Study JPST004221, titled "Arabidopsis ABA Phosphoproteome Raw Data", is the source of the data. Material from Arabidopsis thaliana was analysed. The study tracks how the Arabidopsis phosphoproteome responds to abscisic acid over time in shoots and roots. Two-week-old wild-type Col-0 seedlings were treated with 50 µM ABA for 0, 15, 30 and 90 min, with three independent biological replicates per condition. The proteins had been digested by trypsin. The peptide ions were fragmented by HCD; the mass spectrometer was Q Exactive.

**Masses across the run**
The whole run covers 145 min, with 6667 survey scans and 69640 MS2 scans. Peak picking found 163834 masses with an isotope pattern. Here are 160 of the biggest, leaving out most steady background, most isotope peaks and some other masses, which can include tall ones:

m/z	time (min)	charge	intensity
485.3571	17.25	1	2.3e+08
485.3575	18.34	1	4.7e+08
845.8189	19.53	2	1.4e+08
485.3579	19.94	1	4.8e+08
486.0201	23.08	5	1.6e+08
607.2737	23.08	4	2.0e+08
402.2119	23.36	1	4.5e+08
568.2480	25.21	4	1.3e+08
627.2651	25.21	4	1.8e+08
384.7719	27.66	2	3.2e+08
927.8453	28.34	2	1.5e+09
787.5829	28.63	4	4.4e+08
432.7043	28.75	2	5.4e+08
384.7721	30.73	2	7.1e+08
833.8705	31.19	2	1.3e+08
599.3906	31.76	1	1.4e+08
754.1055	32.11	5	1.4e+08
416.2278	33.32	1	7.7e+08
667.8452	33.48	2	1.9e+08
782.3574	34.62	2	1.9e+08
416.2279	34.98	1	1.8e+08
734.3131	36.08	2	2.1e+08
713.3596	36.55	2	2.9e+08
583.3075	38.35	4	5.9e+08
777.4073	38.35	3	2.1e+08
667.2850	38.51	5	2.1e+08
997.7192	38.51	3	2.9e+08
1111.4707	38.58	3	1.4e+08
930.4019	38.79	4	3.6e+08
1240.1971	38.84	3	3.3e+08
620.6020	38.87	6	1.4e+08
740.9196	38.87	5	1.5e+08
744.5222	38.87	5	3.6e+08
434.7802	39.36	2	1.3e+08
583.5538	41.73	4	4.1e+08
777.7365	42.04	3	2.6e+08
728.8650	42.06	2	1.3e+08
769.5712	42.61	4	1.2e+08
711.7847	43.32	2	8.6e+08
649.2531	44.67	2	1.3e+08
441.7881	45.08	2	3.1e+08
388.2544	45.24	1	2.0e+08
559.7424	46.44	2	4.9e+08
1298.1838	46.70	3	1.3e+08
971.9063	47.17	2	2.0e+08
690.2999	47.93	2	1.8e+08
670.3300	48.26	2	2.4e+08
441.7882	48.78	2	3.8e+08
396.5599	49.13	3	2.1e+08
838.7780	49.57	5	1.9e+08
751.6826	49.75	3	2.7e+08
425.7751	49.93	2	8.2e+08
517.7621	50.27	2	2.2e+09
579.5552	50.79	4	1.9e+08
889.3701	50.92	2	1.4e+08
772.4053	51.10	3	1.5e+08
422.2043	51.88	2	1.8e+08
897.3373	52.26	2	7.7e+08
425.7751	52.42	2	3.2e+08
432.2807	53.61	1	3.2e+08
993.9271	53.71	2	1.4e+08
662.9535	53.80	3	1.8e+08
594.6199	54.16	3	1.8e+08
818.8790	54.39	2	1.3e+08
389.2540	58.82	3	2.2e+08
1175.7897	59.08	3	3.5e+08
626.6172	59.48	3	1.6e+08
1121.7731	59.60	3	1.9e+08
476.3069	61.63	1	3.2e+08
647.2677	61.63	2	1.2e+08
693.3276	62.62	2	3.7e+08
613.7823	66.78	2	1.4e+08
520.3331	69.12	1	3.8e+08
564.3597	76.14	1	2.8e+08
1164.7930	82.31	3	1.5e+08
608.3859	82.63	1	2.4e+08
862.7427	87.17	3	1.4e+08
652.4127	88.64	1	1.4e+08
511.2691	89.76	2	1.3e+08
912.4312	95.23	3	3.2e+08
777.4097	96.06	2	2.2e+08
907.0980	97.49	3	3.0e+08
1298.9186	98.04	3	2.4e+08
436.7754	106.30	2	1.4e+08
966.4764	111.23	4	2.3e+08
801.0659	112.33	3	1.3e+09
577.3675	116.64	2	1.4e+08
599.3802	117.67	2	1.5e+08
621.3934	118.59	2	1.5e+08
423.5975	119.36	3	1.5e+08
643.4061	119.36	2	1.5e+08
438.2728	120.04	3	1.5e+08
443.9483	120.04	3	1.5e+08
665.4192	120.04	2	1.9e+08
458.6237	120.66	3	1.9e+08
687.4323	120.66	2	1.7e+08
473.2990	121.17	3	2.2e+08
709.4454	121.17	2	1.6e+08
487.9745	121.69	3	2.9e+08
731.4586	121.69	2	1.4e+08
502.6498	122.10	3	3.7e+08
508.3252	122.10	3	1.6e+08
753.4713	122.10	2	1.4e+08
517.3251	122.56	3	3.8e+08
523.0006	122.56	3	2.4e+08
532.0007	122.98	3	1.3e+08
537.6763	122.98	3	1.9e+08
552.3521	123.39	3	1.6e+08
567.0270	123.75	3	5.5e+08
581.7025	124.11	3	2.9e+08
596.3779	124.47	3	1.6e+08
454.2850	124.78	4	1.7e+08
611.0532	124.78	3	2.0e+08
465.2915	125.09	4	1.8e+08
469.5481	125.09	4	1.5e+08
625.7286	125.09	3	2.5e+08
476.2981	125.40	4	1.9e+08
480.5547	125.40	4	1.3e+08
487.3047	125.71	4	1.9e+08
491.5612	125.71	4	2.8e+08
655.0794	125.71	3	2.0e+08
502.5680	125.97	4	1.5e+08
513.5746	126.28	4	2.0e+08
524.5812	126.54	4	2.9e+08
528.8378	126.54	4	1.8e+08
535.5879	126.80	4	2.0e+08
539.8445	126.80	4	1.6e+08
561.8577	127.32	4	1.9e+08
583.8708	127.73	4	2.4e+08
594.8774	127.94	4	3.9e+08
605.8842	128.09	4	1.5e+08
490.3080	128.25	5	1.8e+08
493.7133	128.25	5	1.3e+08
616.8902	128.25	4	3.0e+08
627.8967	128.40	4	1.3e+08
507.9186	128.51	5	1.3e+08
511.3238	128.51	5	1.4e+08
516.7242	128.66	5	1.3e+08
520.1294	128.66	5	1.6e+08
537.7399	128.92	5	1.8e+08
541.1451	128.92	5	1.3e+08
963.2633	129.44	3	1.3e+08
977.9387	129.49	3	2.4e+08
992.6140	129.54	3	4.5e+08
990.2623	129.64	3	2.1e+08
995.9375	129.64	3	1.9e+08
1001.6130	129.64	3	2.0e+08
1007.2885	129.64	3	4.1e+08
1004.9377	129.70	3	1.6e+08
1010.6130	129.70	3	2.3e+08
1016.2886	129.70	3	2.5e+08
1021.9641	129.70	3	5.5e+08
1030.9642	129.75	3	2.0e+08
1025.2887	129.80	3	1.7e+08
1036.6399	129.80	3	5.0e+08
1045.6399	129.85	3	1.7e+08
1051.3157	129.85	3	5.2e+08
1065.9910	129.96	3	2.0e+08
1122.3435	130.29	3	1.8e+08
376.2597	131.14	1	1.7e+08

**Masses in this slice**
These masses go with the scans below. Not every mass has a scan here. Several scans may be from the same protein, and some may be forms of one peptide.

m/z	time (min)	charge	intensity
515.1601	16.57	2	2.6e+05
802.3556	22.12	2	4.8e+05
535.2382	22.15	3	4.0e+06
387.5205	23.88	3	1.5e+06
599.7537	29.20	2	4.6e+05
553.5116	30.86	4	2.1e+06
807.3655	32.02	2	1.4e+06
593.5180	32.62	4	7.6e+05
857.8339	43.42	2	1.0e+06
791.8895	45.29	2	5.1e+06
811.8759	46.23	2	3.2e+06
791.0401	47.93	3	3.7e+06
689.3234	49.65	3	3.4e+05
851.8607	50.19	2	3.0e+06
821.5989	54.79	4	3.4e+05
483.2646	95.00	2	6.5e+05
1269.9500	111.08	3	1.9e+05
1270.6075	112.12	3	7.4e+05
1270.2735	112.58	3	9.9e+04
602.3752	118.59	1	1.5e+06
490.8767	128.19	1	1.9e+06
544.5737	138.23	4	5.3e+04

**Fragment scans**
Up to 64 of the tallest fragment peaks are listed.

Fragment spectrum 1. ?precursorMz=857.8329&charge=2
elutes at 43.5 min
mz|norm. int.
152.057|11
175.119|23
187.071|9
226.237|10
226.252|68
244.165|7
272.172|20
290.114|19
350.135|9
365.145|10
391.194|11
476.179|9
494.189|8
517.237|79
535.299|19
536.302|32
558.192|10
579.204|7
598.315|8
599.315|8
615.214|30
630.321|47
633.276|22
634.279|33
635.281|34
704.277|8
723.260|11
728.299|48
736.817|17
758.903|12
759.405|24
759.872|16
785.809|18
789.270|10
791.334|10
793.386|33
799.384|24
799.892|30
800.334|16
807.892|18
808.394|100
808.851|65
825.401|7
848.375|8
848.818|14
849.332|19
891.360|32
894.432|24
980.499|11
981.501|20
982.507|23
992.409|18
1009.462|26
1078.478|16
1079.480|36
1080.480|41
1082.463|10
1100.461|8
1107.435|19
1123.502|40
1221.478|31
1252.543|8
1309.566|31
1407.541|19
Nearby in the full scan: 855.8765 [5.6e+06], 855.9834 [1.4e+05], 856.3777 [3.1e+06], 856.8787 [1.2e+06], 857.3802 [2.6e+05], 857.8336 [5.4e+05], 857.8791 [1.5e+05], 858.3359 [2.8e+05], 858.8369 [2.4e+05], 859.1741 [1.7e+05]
First choice: GSYGENDTYLGS[Phospho]SER, high, 95%
Fragment annotation: 175.119 = y1+ | 187.071 = GE internal | 290.114 = b3-H2O+ | 350.135 = YGE internal | 365.145 = b4+ | 391.194 = y3+ | 476.179 = b5-H2O+ | 494.189 = b5+ | 517.237 = y5-H3PO4+ | 558.192 = y4+ | 615.214 = y5+ | 630.321 = y6-H3PO4+ | 704.277 = y12++ | 723.260 = b7+ | 728.299 = y6+ | 736.817 = y13-H3PO4++ | 785.809 = y13++ | 793.386 = y7-H3PO4+ | 808.851 = precursor-H3PO4++ | 891.360 = y7+ | 894.432 = y8-H3PO4+ | 992.409 = y8+ | 1009.462 = y9-H3PO4+ | 1100.461 = b10+ | 1107.435 = y9+ | 1123.502 = y10-H3PO4+ | 1221.478 = y10+ | 1252.543 = y11-H3PO4+ | 1309.566 = y12-H3PO4+ | 1407.541 = y12+

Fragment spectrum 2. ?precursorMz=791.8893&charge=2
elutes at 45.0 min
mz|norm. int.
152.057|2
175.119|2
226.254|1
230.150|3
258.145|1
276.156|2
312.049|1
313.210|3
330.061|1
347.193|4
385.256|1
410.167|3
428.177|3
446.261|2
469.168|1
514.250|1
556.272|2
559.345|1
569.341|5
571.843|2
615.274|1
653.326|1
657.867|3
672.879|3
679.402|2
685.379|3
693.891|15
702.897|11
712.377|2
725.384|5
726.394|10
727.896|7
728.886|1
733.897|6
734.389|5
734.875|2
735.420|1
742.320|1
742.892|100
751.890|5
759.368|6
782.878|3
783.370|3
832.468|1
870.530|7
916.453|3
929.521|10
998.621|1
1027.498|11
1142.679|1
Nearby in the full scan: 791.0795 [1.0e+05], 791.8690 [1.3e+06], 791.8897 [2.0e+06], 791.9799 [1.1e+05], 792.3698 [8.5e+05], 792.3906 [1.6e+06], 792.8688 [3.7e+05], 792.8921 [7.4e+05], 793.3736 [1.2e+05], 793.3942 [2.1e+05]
First choice: [Gln->pyro-Glu]-QNTTKPPPS[Phospho]PSPLR, very high, 98%
Fragment annotation: 175.119 = y1+ | 230.150 = TK internal | 385.256 = y3+ | 410.167 = b4-H2O+ | 428.177 = b4+ | 514.250 = y9++ | 556.272 = b5+ | 569.341 = y5+ | 653.326 = b6+ | 735.420 = y7-H3PO4+ | 742.892 = precursor-H3PO4++ | 782.878 = precursor-H2O++ | 783.370 = precursor-NH3++ | 832.468 = y8-H3PO4+ | 916.453 = b9-H3PO4+ | 929.521 = y9-H3PO4+ | 1027.498 = y9+

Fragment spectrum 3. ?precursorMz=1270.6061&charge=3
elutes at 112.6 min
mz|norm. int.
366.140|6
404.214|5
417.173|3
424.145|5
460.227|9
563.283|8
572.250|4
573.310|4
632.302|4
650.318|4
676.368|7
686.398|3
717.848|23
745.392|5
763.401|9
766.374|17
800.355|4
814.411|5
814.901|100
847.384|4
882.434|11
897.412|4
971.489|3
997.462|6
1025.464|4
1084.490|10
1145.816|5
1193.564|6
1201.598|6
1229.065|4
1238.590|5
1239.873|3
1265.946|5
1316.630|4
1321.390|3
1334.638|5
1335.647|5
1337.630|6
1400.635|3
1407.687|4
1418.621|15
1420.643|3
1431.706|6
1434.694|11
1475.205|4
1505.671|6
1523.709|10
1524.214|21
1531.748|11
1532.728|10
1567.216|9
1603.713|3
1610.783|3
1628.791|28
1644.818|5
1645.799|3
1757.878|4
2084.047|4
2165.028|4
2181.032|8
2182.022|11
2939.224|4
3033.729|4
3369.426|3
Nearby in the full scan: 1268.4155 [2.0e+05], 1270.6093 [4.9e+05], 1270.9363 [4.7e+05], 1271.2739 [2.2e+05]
First choice: FSSQLIS[Phospho]PPSPLPLDYTQEPPPPGVSN[Deamidated]GASLEYSR at M+1, high, 90%
Fragment annotation: 563.283 = b5+ | 650.318 = y5-NH3+ | 676.368 = b6+ | 717.848 = y14++ | 745.392 = b7-H3PO4+ | 766.374 = y15++ | 814.901 = y16++ | 882.434 = y8+ | 997.462 = y9+ | 1084.490 = y10+ | 1316.630 = b12-H2O+ | 1334.638 = b12+ | 1335.647 = b12+ isotope | 1337.630 = y13+ | 1431.706 = b13+ | 1434.694 = y14+ | 1475.205 = y28-NH3++ | 1531.748 = y15+ | 1567.216 = y29++ | 1610.783 = y16-H2O+ | 1628.791 = y16+ | 2181.032 = b19+ | 2182.022 = b19+ isotope

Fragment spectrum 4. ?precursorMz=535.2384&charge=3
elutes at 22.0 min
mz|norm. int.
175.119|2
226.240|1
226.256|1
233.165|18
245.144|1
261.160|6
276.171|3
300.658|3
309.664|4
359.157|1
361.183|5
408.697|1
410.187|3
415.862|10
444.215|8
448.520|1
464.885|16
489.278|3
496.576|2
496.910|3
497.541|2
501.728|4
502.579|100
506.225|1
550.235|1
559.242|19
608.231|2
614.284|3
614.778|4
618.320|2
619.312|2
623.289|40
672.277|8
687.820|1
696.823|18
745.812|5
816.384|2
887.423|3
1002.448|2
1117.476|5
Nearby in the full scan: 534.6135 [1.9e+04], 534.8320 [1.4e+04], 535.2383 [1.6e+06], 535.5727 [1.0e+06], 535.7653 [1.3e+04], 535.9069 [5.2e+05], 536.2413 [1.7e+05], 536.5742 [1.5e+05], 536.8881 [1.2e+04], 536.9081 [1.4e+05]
First choice: IFKDDAS[Phospho]EEKGER, very high, 99%
Fragment annotation: 175.119 = y1+ | 233.165 = a2+ | 245.144 = y4++ | 261.160 = b2+ | 276.171 = FK internal | 300.658 = y5-H2O++ | 309.664 = y5++ | 359.157 = KDD internal | 361.183 = y3+ | 408.697 = y7-H3PO4++ | 444.215 = y8-H3PO4++ | 448.520 = y11+++ | 489.278 = y4+ | 497.541 = y12+++ | 501.728 = y9-H3PO4++ | 502.579 = precursor-H3PO4+++ | 506.225 = FKDD internal | 559.242 = y10-H3PO4++ | 608.231 = y10++ | 618.320 = y5+ | 619.312 = b5+ | 623.289 = y11-H3PO4++ | 672.277 = y11++ | 696.823 = y12-H3PO4++ | 745.812 = y12++ | 816.384 = y7-H3PO4+ | 887.423 = y8-H3PO4+ | 1002.448 = y9-H3PO4+ | 1117.476 = y10-H3PO4+

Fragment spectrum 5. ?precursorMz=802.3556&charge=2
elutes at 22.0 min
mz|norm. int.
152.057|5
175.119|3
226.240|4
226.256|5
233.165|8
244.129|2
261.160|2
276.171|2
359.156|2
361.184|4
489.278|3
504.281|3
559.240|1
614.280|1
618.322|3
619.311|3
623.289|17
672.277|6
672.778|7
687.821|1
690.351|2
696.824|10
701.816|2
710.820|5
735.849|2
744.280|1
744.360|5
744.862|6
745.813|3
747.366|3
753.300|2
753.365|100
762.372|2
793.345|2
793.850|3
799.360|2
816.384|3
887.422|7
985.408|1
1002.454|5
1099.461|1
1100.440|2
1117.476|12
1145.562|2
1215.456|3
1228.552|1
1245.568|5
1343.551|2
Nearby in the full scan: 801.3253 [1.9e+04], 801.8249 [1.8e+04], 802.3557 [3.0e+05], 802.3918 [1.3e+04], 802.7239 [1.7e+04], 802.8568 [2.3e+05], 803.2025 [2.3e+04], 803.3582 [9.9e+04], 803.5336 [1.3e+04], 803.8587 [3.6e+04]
Same neutral mass as scan 4, at another charge and at about the same time. The peaks in common include that scan's b2+, b5+, y1+, y3+, y4+, y5+, y11++ and y12++.
First choice: IFKDDAS[Phospho]EEKGER, very high, 99%
Fragment annotation: 175.119 = y1+ | 233.165 = a2+ | 244.129 = KD internal | 261.160 = b2+ | 276.171 = FK internal | 359.156 = KDD internal | 361.184 = y3+ | 489.278 = y4+ | 504.281 = b4+ | 559.240 = y10-H3PO4++ | 618.322 = y5+ | 619.311 = b5+ | 623.289 = y11-H3PO4++ | 672.277 = y11++ | 672.778 = y11++ isotope | 690.351 = b6+ | 696.824 = y12-H3PO4++ | 745.813 = y12++ | 747.366 = y6+ | 753.365 = precursor-H3PO4++ | 793.345 = precursor-H2O++ | 793.850 = precursor-NH3++ | 816.384 = y7-H3PO4+ | 887.422 = y8-H3PO4+ | 985.408 = y8+ | 1002.454 = y9-H3PO4+ | 1100.440 = y9+ | 1117.476 = y10-H3PO4+ | 1145.562 = b10-H3PO4+ | 1215.456 = y10+ | 1245.568 = y11-H3PO4+ | 1343.551 = y11+

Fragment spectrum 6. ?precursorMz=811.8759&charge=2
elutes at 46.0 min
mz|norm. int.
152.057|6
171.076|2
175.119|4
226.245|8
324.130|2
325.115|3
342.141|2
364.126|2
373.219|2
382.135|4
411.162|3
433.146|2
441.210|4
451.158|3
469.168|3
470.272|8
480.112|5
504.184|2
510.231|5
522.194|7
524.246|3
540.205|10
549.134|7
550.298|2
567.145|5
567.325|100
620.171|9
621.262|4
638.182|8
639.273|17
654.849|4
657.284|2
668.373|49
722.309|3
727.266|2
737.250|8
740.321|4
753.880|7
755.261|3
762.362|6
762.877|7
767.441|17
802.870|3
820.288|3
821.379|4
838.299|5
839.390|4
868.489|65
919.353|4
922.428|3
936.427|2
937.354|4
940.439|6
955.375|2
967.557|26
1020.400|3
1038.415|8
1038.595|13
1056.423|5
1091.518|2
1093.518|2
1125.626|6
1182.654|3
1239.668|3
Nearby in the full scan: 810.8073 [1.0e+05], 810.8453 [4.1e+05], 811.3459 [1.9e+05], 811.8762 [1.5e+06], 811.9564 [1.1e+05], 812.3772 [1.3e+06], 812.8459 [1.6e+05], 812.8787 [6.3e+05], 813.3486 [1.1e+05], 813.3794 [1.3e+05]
First choice: ESS[Phospho]GGSAVTVTPPPTR, high, 85% or ES[Phospho]SGGSAVTVTPPPTR, very low, 10%
Fragment annotation under the best match: 175.119 = y1+ | 373.219 = y3+ | 470.272 = y4+ | 480.112 = b5-H2O+ | 550.298 = y5-NH3+ | 567.145 = b6-H2O+ | 567.325 = y5+ | 638.182 = b7-H2O+ | 654.849 = y14-H3PO4++ | 657.284 = b8-H3PO4+ | 668.373 = y6+ | 727.266 = a8+ | 737.250 = b8-H2O+ | 755.261 = b8+ | 767.441 = y7+ | 802.870 = precursor-H2O++ | 838.299 = b9-H2O+ | 868.489 = y8+ | 955.375 = b10+ | 967.557 = y9+ | 1038.415 = b11-H2O+ | 1038.595 = y10+ | 1056.423 = b11+ | 1125.626 = y11+ | 1182.654 = y12+ | 1239.668 = y13+

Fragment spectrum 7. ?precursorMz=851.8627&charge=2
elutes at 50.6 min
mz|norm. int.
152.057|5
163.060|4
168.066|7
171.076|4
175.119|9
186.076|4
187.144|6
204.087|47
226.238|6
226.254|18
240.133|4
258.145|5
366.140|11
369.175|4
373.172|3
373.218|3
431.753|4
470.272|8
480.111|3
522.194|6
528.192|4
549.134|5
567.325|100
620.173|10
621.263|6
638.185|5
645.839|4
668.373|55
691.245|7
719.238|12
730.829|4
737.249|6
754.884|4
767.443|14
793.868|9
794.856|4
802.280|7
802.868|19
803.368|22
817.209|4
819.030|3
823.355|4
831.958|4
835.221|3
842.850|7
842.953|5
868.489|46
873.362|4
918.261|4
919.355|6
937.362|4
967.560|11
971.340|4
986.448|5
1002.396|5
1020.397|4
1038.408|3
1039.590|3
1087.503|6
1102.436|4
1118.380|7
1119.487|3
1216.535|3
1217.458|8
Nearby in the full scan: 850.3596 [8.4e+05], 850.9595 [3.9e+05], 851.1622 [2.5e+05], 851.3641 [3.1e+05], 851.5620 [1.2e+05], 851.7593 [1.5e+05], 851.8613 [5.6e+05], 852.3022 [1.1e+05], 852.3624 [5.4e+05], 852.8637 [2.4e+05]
First choice: ES[Phospho]SGGS[Phospho]AVTVTPPPTR, low, 50% or ESS[Phospho]GGS[Phospho]AVTVTPPPTR, low, 45% or ES[Phospho]S[Phospho]GGSAVTVTPPPTR, very low, 5%
Fragment annotation under the best match: 175.119 = y1+ | 373.218 = y3+ | 470.272 = y4+ | 480.111 = b5-H2O+ | 567.325 = y5+ | 638.185 = b7-H3PO4+ | 668.373 = y6+ | 737.249 = b8-H3PO4+ | 767.443 = y7+ | 802.868 = precursor-H3PO4++ | 803.368 = precursor-H3PO4++ isotope | 835.221 = b8+ | 842.850 = precursor-H2O++ | 868.489 = y8+ | 918.261 = b9-H2O+ | 937.362 = b10-H3PO4+ | 967.560 = y9+ | 1038.408 = b11-H3PO4+ | 1118.380 = b11-H2O+

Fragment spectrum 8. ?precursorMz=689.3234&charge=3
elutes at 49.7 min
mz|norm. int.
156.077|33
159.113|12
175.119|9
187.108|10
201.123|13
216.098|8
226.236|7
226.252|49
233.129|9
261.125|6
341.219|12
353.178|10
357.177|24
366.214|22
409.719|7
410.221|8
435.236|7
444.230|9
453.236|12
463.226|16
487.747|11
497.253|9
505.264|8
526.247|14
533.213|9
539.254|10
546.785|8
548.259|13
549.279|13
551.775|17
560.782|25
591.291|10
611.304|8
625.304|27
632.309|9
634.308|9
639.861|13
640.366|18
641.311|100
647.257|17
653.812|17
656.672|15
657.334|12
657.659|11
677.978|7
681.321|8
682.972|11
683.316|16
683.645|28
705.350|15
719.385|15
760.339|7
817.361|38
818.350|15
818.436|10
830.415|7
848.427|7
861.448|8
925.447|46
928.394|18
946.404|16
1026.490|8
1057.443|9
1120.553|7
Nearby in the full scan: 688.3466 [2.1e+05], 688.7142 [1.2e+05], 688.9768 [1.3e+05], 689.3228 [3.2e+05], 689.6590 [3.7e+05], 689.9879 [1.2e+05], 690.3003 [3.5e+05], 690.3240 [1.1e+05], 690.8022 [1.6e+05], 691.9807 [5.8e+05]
First choice: YPVHHALSSQEGLNS[Phospho]PLH, very high, 99%
Fragment annotation: 156.077 = y1+ | 201.123 = LS internal | 216.098 = SQ internal | 233.129 = a2+ | 261.125 = b2+ | 353.178 = b6++ | 366.214 = y3+ | 409.719 = b7++ | 410.221 = b7++ isotope | 435.236 = y4-H3PO4+ | 444.230 = b8-H2O++ | 453.236 = b8++ | 487.747 = b9-H2O++ | 497.253 = b4+ | 533.213 = y4+ | 549.279 = y5-H3PO4+ | 551.775 = b10-H2O++ | 560.782 = b10++ | 625.304 = b11++ | 634.308 = b5+ | 647.257 = y5+ | 653.812 = b12++ | 656.672 = precursor-H3PO4+++ | 683.316 = precursor-H2O+++ | 683.645 = precursor-NH3+++ | 705.350 = b6+ | 719.385 = y7-H3PO4+ | 760.339 = y6+ | 817.361 = y7+ | 818.436 = b7+ | 848.427 = y8-H3PO4+ | 928.394 = y8-H2O+ | 946.404 = y8+ | 1057.443 = y9-NH3+ | 1120.553 = b10+

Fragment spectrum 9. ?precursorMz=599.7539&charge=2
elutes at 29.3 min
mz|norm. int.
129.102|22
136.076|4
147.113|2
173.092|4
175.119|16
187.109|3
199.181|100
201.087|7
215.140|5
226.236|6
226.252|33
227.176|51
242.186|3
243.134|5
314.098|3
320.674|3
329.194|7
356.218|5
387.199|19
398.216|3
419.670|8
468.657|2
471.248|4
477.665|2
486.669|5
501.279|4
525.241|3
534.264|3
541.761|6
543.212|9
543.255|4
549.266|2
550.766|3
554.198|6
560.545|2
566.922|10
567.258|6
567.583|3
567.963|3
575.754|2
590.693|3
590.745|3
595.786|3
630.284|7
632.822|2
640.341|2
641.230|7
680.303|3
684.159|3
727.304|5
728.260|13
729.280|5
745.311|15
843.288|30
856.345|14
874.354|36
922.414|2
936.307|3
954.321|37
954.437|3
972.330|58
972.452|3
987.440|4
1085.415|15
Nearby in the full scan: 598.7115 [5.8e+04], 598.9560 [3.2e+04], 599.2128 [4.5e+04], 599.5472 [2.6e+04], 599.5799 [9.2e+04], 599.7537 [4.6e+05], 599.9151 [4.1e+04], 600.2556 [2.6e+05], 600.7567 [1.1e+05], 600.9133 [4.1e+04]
First choice: LLEDSSS[Phospho]PDR, very high, 98%
Fragment annotation: 175.119 = y1+ | 199.181 = a2+ | 215.140 = LE-CO internal | 227.176 = b2+ | 243.134 = LE internal | 356.218 = b3+ | 387.199 = y3+ | 471.248 = b4+ | 477.665 = y8-H2O++ | 486.669 = y8++ | 543.212 = y9++ | 543.255 = y5-H3PO4+ | 550.766 = precursor-H3PO4++ | 554.198 = y4+ | 590.745 = precursor-H2O++ | 630.284 = y6-H3PO4+ | 641.230 = y5+ | 728.260 = y6+ | 745.311 = y7-H3PO4+ | 843.288 = y7+ | 874.354 = y8-H3PO4+ | 954.321 = y8-H2O+ | 972.330 = y8+ | 987.440 = y9-H3PO4+ | 1085.415 = y9+

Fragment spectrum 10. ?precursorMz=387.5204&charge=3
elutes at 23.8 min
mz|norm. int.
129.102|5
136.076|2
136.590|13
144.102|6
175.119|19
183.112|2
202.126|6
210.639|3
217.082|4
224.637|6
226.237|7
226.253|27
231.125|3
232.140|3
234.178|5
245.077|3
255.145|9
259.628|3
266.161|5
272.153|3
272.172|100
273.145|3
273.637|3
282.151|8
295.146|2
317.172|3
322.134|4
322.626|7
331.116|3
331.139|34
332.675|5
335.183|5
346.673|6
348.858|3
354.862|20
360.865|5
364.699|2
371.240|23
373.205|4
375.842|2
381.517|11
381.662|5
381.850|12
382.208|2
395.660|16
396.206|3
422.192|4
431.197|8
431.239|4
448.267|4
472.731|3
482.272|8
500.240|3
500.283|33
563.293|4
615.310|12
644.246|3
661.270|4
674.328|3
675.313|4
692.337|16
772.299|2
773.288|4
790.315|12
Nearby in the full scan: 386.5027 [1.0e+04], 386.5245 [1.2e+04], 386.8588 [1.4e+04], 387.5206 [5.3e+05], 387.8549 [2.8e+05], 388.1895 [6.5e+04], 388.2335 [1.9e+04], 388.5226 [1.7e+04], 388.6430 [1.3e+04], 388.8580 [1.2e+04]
First choice: KHS[Phospho]LDEVPR, very high, 99%
Fragment annotation: 136.590 = y2++ | 175.119 = y1+ | 217.082 = b3++ | 224.637 = b4-H3PO4++ | 245.077 = DE internal | 255.145 = y2-NH3+ | 266.161 = b2+ | 272.172 = y2+ | 282.151 = b5-H3PO4++ | 322.134 = b5-H2O++ | 322.626 = b5-NH3++ | 331.139 = b5++ | 335.183 = b3-H3PO4+ | 346.673 = b6-H3PO4++ | 354.862 = precursor-H3PO4+++ | 364.699 = y6++ | 371.240 = y3+ | 381.517 = precursor-H2O+++ | 381.850 = precursor-H2O+++ isotope | 395.660 = b6++ | 396.206 = b7-H3PO4++ | 448.267 = b4-H3PO4+ | 482.272 = y4-H2O+ | 500.283 = y4+ | 563.293 = b5-H3PO4+ | 615.310 = y5+ | 644.246 = b5-NH3+ | 661.270 = b5+ | 692.337 = b6-H3PO4+ | 772.299 = b6-H2O+ | 773.288 = b6-NH3+ | 790.315 = b6+

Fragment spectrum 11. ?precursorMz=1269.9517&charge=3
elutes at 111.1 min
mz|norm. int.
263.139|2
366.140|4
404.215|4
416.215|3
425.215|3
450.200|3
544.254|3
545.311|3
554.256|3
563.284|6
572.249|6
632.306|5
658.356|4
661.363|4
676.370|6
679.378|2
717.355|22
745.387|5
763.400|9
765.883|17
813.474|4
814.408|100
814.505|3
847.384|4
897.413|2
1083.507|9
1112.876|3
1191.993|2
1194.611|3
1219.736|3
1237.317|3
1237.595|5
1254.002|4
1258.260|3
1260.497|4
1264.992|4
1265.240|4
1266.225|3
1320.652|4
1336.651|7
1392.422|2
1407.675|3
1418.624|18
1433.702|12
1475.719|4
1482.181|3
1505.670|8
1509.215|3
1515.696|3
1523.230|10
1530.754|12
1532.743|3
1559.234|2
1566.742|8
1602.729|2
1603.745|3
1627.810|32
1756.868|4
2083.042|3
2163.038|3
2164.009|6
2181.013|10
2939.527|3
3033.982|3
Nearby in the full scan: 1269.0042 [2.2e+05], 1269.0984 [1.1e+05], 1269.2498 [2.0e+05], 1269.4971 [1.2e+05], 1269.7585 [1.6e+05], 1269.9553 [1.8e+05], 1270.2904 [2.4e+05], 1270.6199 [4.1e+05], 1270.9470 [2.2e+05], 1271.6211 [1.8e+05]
First choice: FSSQLISPPS[Phospho]PLPLDYTQEPPPPGVSNGASLEYSR, high, 90%
Fragment annotation: 416.215 = SSQL internal | 425.215 = y3+ | 450.200 = b4+ | 545.311 = PPPPGV internal | 554.256 = y4+ | 563.284 = b5+ | 572.249 = PPS[Phospho]PL internal | 658.356 = b6-H2O+ | 676.370 = b6+ | 717.355 = y14++ | 745.387 = b7-H2O+ | 763.400 = b7+ | 765.883 = y15++ | 814.408 = y16++ | 1083.507 = y10+ | 1237.595 = y23++ | 1336.651 = y13+ | 1433.702 = y14+ | 1523.230 = y28++ | 1530.754 = y15+ | 1566.742 = y29++ | 1627.810 = y16+ | 1756.868 = y17+ | 2083.042 = b19-H3PO4+ | 2164.009 = b19-NH3+ | 2181.013 = b19+

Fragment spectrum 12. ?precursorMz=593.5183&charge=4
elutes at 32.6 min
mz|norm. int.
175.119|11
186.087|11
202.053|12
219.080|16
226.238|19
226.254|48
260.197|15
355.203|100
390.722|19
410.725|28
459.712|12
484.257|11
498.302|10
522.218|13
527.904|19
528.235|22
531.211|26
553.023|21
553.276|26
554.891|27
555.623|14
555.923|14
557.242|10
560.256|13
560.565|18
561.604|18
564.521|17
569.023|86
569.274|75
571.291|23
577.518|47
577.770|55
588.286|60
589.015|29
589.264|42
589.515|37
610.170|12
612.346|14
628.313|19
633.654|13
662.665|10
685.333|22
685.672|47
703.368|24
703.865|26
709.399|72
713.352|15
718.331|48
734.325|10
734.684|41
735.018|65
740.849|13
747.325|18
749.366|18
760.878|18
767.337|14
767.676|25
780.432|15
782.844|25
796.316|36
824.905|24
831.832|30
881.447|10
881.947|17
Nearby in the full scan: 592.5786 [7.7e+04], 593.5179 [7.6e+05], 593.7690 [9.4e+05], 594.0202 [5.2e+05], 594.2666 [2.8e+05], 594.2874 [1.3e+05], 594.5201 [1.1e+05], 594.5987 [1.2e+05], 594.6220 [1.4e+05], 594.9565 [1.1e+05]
First choice: AM[Oxidation]S[Phospho]SHLQDNREPEAPNTHLK, low, 60% or AM[Oxidation]SS[Phospho]HLQDNREPEAPNTHLK, very low, 35%
Fragment annotation under the best match: 219.080 = b2+ | 260.197 = y2+ | 355.203 = y6++ | 390.722 = y7++ | 498.302 = y4+ | 531.211 = b13+++ | 554.891 = b14+++ | 569.023 = precursor-H3PO4++++ | 569.274 = precursor-H3PO4++++ isotope | 577.518 = precursor-CH4SO++++ | 577.770 = precursor-CH4SO++++ isotope | 589.015 = precursor-H2O++++ | 589.264 = precursor-NH3++++ | 589.515 = precursor-NH3++++ isotope | 610.170 = b5+ | 612.346 = y5+ | 633.654 = y16+++ | 662.665 = y17+++ | 703.368 = y12++ | 703.865 = y12++ isotope | 709.399 = y6+ | 718.331 = y18+++ | 747.325 = b13-H3PO4++ | 760.878 = y13++ | 767.337 = y19+++ | 767.676 = y19+++ isotope | 780.432 = y7+ | 782.844 = b14-H3PO4++ | 796.316 = b13++ | 824.905 = y14++ | 831.832 = b14++ | 881.447 = y15++ | 881.947 = y15++ isotope

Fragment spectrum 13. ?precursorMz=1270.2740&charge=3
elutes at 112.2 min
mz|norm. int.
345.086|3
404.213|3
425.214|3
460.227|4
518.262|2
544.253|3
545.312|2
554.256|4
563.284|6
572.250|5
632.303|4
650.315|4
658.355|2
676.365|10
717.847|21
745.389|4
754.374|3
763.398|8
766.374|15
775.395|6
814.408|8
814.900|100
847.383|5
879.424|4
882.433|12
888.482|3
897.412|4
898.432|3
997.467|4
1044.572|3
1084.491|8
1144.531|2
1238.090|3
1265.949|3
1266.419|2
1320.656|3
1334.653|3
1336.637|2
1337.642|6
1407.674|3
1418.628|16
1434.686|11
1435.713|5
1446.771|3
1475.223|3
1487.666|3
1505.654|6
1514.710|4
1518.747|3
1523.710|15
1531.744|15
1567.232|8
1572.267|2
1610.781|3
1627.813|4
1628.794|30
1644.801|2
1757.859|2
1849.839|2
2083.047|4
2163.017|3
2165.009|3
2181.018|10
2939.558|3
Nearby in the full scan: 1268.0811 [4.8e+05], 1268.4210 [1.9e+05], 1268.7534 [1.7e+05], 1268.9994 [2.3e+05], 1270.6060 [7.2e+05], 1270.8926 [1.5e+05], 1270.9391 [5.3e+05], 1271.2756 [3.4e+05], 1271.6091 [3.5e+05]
Against scan 11, the neutral mass is about 0.97 Da heavier. Recurring here: scan 11's b5+, b6+, b19+, y3+ and y4+. Moved by the same mass, divided by the ion's charge: scan 11's y10+ to 1084.491, y13+ to 1337.642, y14+ to 1434.686, y14++ to 717.847, y15+ to 1531.744.
First choice: FSSQLIS[Phospho]PPSPLPLDYTQEPPPPGVSN[Deamidated]GASLEYSR, high, 90%
Fragment annotation: 425.214 = y3+ | 545.312 = PPPPGV internal | 554.256 = y4+ | 563.284 = b5+ | 650.315 = y5-NH3+ | 658.355 = b6-H2O+ | 676.365 = b6+ | 717.847 = y14++ | 745.389 = b7-H3PO4+ | 754.374 = y6+ | 766.374 = y15++ | 814.900 = y16++ | 879.424 = y17++ | 882.433 = y8+ | 997.467 = y9+ | 1084.491 = y10+ | 1238.090 = y23++ | 1334.653 = b12+ | 1337.642 = y13+ | 1434.686 = y14+ | 1475.223 = y28-NH3++ | 1514.710 = y15-NH3+ | 1531.744 = y15+ | 1567.232 = y29++ | 1610.781 = y16-H2O+ | 1628.794 = y16+ | 2083.047 = b19-H3PO4+ | 2163.017 = b19-H2O+ | 2181.018 = b19+

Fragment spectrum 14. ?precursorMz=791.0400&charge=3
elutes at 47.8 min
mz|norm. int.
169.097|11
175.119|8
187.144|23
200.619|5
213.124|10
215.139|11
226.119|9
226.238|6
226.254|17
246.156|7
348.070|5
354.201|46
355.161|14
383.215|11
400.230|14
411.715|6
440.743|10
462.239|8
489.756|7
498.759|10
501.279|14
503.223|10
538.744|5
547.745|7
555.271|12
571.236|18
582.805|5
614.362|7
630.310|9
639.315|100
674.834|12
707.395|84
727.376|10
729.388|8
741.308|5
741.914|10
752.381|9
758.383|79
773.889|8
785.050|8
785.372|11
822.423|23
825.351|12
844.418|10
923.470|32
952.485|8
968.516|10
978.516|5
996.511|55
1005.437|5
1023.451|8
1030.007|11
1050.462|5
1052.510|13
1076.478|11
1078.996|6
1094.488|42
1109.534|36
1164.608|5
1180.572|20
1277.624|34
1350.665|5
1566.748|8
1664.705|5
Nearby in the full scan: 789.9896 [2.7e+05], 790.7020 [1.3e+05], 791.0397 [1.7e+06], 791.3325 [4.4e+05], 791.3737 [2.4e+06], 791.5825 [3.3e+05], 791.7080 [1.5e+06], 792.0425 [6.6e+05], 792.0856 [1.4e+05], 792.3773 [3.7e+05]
First choice: TLS[Phospho]TARDPTAPAGETDPNLHAR, moderate, 75% or TLST[Phospho]ARDPTAPAGETDPNLHAR, very low, 25%
Fragment annotation under the best match: 169.097 = AP internal | 175.119 = y1+ | 187.144 = a2+ | 215.139 = b2+ | 226.119 = PAG internal | 246.156 = y2+ | 354.201 = y6++ | 355.161 = PAGE internal | 383.215 = y3+ | 411.715 = y7++ | 462.239 = y8++ | 498.759 = b10-H3PO4++ | 503.223 = b9-H2O++ | 538.744 = b10-H2O++ | 547.745 = b10++ | 555.271 = y10++ | 571.236 = PAGETD internal | 582.805 = b12-H3PO4++ | 630.310 = y12-H2O++ | 639.315 = y12++ | 674.834 = y13++ | 707.395 = y6+ | 727.376 = b7-H3PO4+ | 758.383 = precursor-H3PO4+++ | 773.889 = y15++ | 822.423 = y7+ | 825.351 = b7+ | 923.470 = y8+ | 996.511 = b10-H3PO4+ | 1005.437 = b9-H2O+ | 1023.451 = b9+ | 1030.007 = y20-H3PO4++ | 1052.510 = y9+ | 1076.478 = b10-H2O+ | 1078.996 = y20++ | 1094.488 = b10+ | 1109.534 = y10+ | 1164.608 = b12-H3PO4+ | 1180.572 = y11+ | 1277.624 = y12+ | 1350.665 = b14-H3PO4+ | 1566.748 = b16-H3PO4+ | 1664.705 = b16+

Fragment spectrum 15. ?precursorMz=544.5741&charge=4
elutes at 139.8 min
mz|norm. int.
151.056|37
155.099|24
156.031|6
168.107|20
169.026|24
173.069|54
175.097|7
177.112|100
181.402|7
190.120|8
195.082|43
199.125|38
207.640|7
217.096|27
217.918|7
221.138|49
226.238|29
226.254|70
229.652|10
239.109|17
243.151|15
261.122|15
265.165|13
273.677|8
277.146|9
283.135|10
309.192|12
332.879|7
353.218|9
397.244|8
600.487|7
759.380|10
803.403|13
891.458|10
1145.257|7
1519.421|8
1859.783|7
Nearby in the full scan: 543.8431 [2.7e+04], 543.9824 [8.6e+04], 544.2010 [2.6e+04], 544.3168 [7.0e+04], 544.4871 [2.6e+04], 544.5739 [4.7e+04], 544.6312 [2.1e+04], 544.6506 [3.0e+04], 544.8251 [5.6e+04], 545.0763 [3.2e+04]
First choice: unassigned

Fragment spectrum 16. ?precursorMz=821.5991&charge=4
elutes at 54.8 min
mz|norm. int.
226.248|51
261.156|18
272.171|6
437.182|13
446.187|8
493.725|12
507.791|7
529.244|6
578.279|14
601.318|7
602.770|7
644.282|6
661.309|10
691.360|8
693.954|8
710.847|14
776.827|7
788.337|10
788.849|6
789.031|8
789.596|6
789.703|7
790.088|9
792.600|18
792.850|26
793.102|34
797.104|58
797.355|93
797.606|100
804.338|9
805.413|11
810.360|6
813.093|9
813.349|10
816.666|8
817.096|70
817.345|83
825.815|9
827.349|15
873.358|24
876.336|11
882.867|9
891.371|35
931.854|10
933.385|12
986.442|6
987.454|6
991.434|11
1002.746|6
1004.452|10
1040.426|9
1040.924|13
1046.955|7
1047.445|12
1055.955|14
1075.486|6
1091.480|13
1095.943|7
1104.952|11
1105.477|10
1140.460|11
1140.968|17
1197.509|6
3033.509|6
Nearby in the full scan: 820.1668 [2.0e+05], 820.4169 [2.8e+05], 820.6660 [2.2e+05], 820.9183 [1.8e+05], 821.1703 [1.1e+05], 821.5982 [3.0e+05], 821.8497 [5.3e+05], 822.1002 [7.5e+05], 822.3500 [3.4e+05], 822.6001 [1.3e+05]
First choice: EGSKDDTASIAESLQTHC[Carbamidomethyl]DS[Phospho]EHNISTENK, high, 90%
Fragment annotation: 261.156 = y2+ | 437.182 = b9-H2O++ | 446.187 = b9++ | 493.725 = b10-H2O++ | 529.244 = b11-H2O++ | 578.279 = y5+ | 602.770 = b12++ | 644.282 = b18+++ | 691.360 = y6+ | 693.954 = y17+++ | 776.827 = y13-H3PO4++ | 797.104 = precursor-H3PO4++++ | 797.355 = precursor-H3PO4++++ isotope | 797.606 = precursor-H3PO4++++ 2nd isotope | 804.338 = b8+ | 805.413 = y7+ | 817.096 = precursor-H2O++++ | 817.345 = precursor-NH3++++ | 825.815 = y13++ | 827.349 = y21+++ | 873.358 = b9-H2O+ | 876.336 = y14++ | 891.371 = b9+ | 931.854 = y15-NH3++ | 986.442 = b10-H2O+ | 991.434 = y17-H3PO4++ | 1004.452 = b10+ | 1040.426 = y17++ | 1040.924 = y17++ isotope | 1055.955 = y18-H3PO4++ | 1075.486 = b11+ | 1091.480 = y19-H3PO4++ | 1095.943 = y18-H2O++ | 1104.952 = y18++ | 1140.460 = y19++ | 1140.968 = y19++ isotope

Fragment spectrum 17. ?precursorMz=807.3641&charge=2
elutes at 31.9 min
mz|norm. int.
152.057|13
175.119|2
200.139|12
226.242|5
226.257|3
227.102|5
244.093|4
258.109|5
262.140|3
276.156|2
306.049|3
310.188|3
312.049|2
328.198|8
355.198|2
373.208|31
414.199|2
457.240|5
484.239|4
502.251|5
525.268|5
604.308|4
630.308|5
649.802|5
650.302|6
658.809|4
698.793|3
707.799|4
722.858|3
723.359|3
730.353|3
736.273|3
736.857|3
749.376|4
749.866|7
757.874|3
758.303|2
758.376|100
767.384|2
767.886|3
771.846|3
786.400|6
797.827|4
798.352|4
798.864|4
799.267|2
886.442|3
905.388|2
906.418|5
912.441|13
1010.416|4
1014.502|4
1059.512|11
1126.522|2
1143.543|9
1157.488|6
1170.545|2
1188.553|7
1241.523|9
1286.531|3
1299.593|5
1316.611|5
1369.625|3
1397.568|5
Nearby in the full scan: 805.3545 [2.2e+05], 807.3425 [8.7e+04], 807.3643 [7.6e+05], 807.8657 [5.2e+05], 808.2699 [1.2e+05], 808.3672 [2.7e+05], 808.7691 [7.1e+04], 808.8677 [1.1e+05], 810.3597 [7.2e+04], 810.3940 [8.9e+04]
First choice: AKQEFGS[Phospho]GVQEPEK, very high, 99%
Fragment annotation: 200.139 = b2+ | 227.102 = EP internal | 258.109 = QE internal | 276.156 = y2+ | 310.188 = b3-H2O+ | 328.198 = b3+ | 355.198 = y3-H2O+ | 373.208 = y3+ | 414.199 = GVQE internal | 457.240 = b4+ | 484.239 = y4-H2O+ | 502.251 = y4+ | 604.308 = b5+ | 630.308 = y5+ | 658.809 = y12-H3PO4++ | 698.793 = y12-H2O++ | 707.799 = y12++ | 722.858 = y13-H3PO4++ | 723.359 = y13-H3PO4++ isotope | 730.353 = b7-H3PO4+ | 758.376 = precursor-H3PO4++ | 771.846 = y13++ | 786.400 = y7+ | 798.352 = precursor-H2O++ | 886.442 = b9-H3PO4+ | 912.441 = y9-H3PO4+ | 1010.416 = y9+ | 1014.502 = b10-H3PO4+ | 1059.512 = y10-H3PO4+ | 1143.543 = b11-H3PO4+ | 1157.488 = y10+ | 1188.553 = y11-H3PO4+ | 1241.523 = b11+ | 1286.531 = y11+ | 1316.611 = y12-H3PO4+ | 1397.568 = y12-NH3+

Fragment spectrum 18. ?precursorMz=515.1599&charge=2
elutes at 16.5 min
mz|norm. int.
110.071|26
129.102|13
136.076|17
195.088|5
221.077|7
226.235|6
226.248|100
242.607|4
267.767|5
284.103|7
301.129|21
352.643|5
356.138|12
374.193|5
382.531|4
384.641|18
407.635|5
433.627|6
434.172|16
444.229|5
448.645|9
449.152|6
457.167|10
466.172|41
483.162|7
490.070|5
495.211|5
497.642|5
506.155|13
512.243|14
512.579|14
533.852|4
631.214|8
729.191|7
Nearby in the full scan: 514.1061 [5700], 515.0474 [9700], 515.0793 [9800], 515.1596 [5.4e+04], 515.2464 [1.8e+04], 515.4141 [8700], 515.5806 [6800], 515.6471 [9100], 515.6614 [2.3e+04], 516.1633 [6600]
First choice: no peptide assigned

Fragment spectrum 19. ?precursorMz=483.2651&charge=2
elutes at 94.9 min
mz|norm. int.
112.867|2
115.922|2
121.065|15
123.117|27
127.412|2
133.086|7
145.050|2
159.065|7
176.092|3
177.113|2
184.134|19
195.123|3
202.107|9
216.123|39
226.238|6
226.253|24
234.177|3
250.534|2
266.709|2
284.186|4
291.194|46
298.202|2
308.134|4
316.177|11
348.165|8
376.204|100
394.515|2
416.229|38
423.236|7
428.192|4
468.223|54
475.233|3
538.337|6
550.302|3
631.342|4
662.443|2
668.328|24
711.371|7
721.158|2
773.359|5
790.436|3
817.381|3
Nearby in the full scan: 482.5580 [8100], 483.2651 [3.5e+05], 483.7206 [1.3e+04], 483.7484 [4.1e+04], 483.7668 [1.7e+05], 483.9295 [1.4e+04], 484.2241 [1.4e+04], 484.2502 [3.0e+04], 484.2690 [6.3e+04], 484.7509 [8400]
First choice: unknown

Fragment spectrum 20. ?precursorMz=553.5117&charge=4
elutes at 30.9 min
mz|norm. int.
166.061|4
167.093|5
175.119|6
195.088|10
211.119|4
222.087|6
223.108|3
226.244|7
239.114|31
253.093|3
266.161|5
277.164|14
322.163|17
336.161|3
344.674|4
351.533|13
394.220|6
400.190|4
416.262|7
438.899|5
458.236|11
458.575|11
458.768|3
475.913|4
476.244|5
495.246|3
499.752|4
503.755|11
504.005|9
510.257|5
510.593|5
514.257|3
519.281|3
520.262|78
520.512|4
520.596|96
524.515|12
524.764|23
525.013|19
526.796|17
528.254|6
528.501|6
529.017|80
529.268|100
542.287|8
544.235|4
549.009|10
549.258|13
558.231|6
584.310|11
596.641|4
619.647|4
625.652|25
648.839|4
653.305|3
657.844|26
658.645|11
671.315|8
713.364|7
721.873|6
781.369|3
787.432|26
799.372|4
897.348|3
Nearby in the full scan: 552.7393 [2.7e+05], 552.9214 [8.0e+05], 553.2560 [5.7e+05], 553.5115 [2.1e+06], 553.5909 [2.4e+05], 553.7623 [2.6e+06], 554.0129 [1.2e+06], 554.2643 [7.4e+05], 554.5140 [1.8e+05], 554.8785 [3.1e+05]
First choice: THSYS[Phospho]LQFDHKPHHQIR, low, 50% or THS[Phospho]YSLQFDHKPHHQIR, low, 45%
Fragment annotation under the best match: 175.119 = y1+ | 211.119 = a2+ | 239.114 = b2+ | 277.164 = y4++ | 336.161 = b6-H3PO4++ | 351.533 = y8+++ | 394.220 = y6++ | 400.190 = b7-H3PO4++ | 416.262 = y3+ | 438.899 = y10+++ | 519.281 = y12+++ | 526.796 = y8++ | 528.254 = y16++++ | 528.501 = y16++++ isotope | 529.017 = precursor-H3PO4++++ | 529.268 = precursor-H3PO4++++ isotope | 549.009 = precursor-H2O++++ | 549.258 = precursor-NH3++++ | 558.231 = b5-H3PO4+ | 584.310 = y9++ | 648.839 = y10-H2O++ | 657.844 = y10++ | 671.315 = b6-H3PO4+ | 713.364 = y11-NH3++ | 721.873 = y11++ | 787.432 = y6+ | 799.372 = b7-H3PO4+ | 897.348 = b7+

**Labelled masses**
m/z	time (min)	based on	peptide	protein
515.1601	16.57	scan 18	unlabelled	-
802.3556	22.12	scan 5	IFKDDAS[Phospho]EEKGER	CCT2
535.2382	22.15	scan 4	IFKDDAS[Phospho]EEKGER	CCT2
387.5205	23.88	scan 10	KHS[Phospho]LDEVPR	IP5P13
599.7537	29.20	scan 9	LLEDSSS[Phospho]PDR	RBL15
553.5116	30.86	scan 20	THSYS[Phospho]LQFDHKPHHQIR (site uncertain)	IP5P13
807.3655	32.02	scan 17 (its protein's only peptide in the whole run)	AKQEFGS[Phospho]GVQEPEK	At5g58300 (rests on one peptide)
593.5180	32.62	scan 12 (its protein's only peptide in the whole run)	AM[Oxidation]S[Phospho]SHLQDNREPEAPNTHLK (site uncertain)	APRR7 (rests on one peptide)
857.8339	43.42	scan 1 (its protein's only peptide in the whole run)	GSYGENDTYLGS[Phospho]SER	FLXL3 (rests on one peptide)
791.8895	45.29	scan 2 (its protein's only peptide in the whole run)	[Gln->pyro-Glu]-QNTTKPPPS[Phospho]PSPLR	UXS3 (rests on one peptide)
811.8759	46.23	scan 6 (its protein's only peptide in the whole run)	ESS[Phospho]GGSAVTVTPPPTR (site uncertain)	hypothetical protein (A0A384KT86) (rests on one peptide)
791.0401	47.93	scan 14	TLS[Phospho]TARDPTAPAGETDPNLHAR (site uncertain)	RBL15
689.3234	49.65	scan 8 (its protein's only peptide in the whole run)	YPVHHALSSQEGLNS[Phospho]PLH	ABCG13 (rests on one peptide)
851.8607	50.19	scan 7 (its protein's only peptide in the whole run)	ES[Phospho]SGGS[Phospho]AVTVTPPPTR (site uncertain)	hypothetical protein (A0A384KT86) (rests on one peptide)
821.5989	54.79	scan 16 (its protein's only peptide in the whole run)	EGSKDDTASIAESLQTHC[Carbamidomethyl]DS[Phospho]EHNISTENK	ABCC9 (rests on one peptide)
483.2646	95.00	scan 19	unlabelled	-
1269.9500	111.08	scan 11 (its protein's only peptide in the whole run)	FSSQLISPPS[Phospho]PLPLDYTQEPPPPGVSNGASLEYSR	At4g10100 (Q8GW25) (rests on one peptide)
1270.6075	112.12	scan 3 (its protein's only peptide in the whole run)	FSSQLIS[Phospho]PPSPLPLDYTQEPPPPGVSN[Deamidated]GASLEYSR at M+1	At4g10100 (Q8GW25) (rests on one peptide)
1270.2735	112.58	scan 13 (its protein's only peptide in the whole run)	FSSQLIS[Phospho]PPSPLPLDYTQEPPPPGVSN[Deamidated]GASLEYSR	At4g10100 (Q8GW25) (rests on one peptide)
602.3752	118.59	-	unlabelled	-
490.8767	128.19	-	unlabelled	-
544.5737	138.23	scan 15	unlabelled	-

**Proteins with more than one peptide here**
- Scans 9 and 14: 2 peptides of Rhomboid-like protein 15 (RBL15, Q8LB17). These scans cover residues 299-330 of its 403 residues.
- Scans 10 and 20: 2 peptides of Type I inositol polyphosphate 5-phosphatase 13 (IP5P13, Q9SYK4). These scans cover residues 26-51 of its 1136 residues.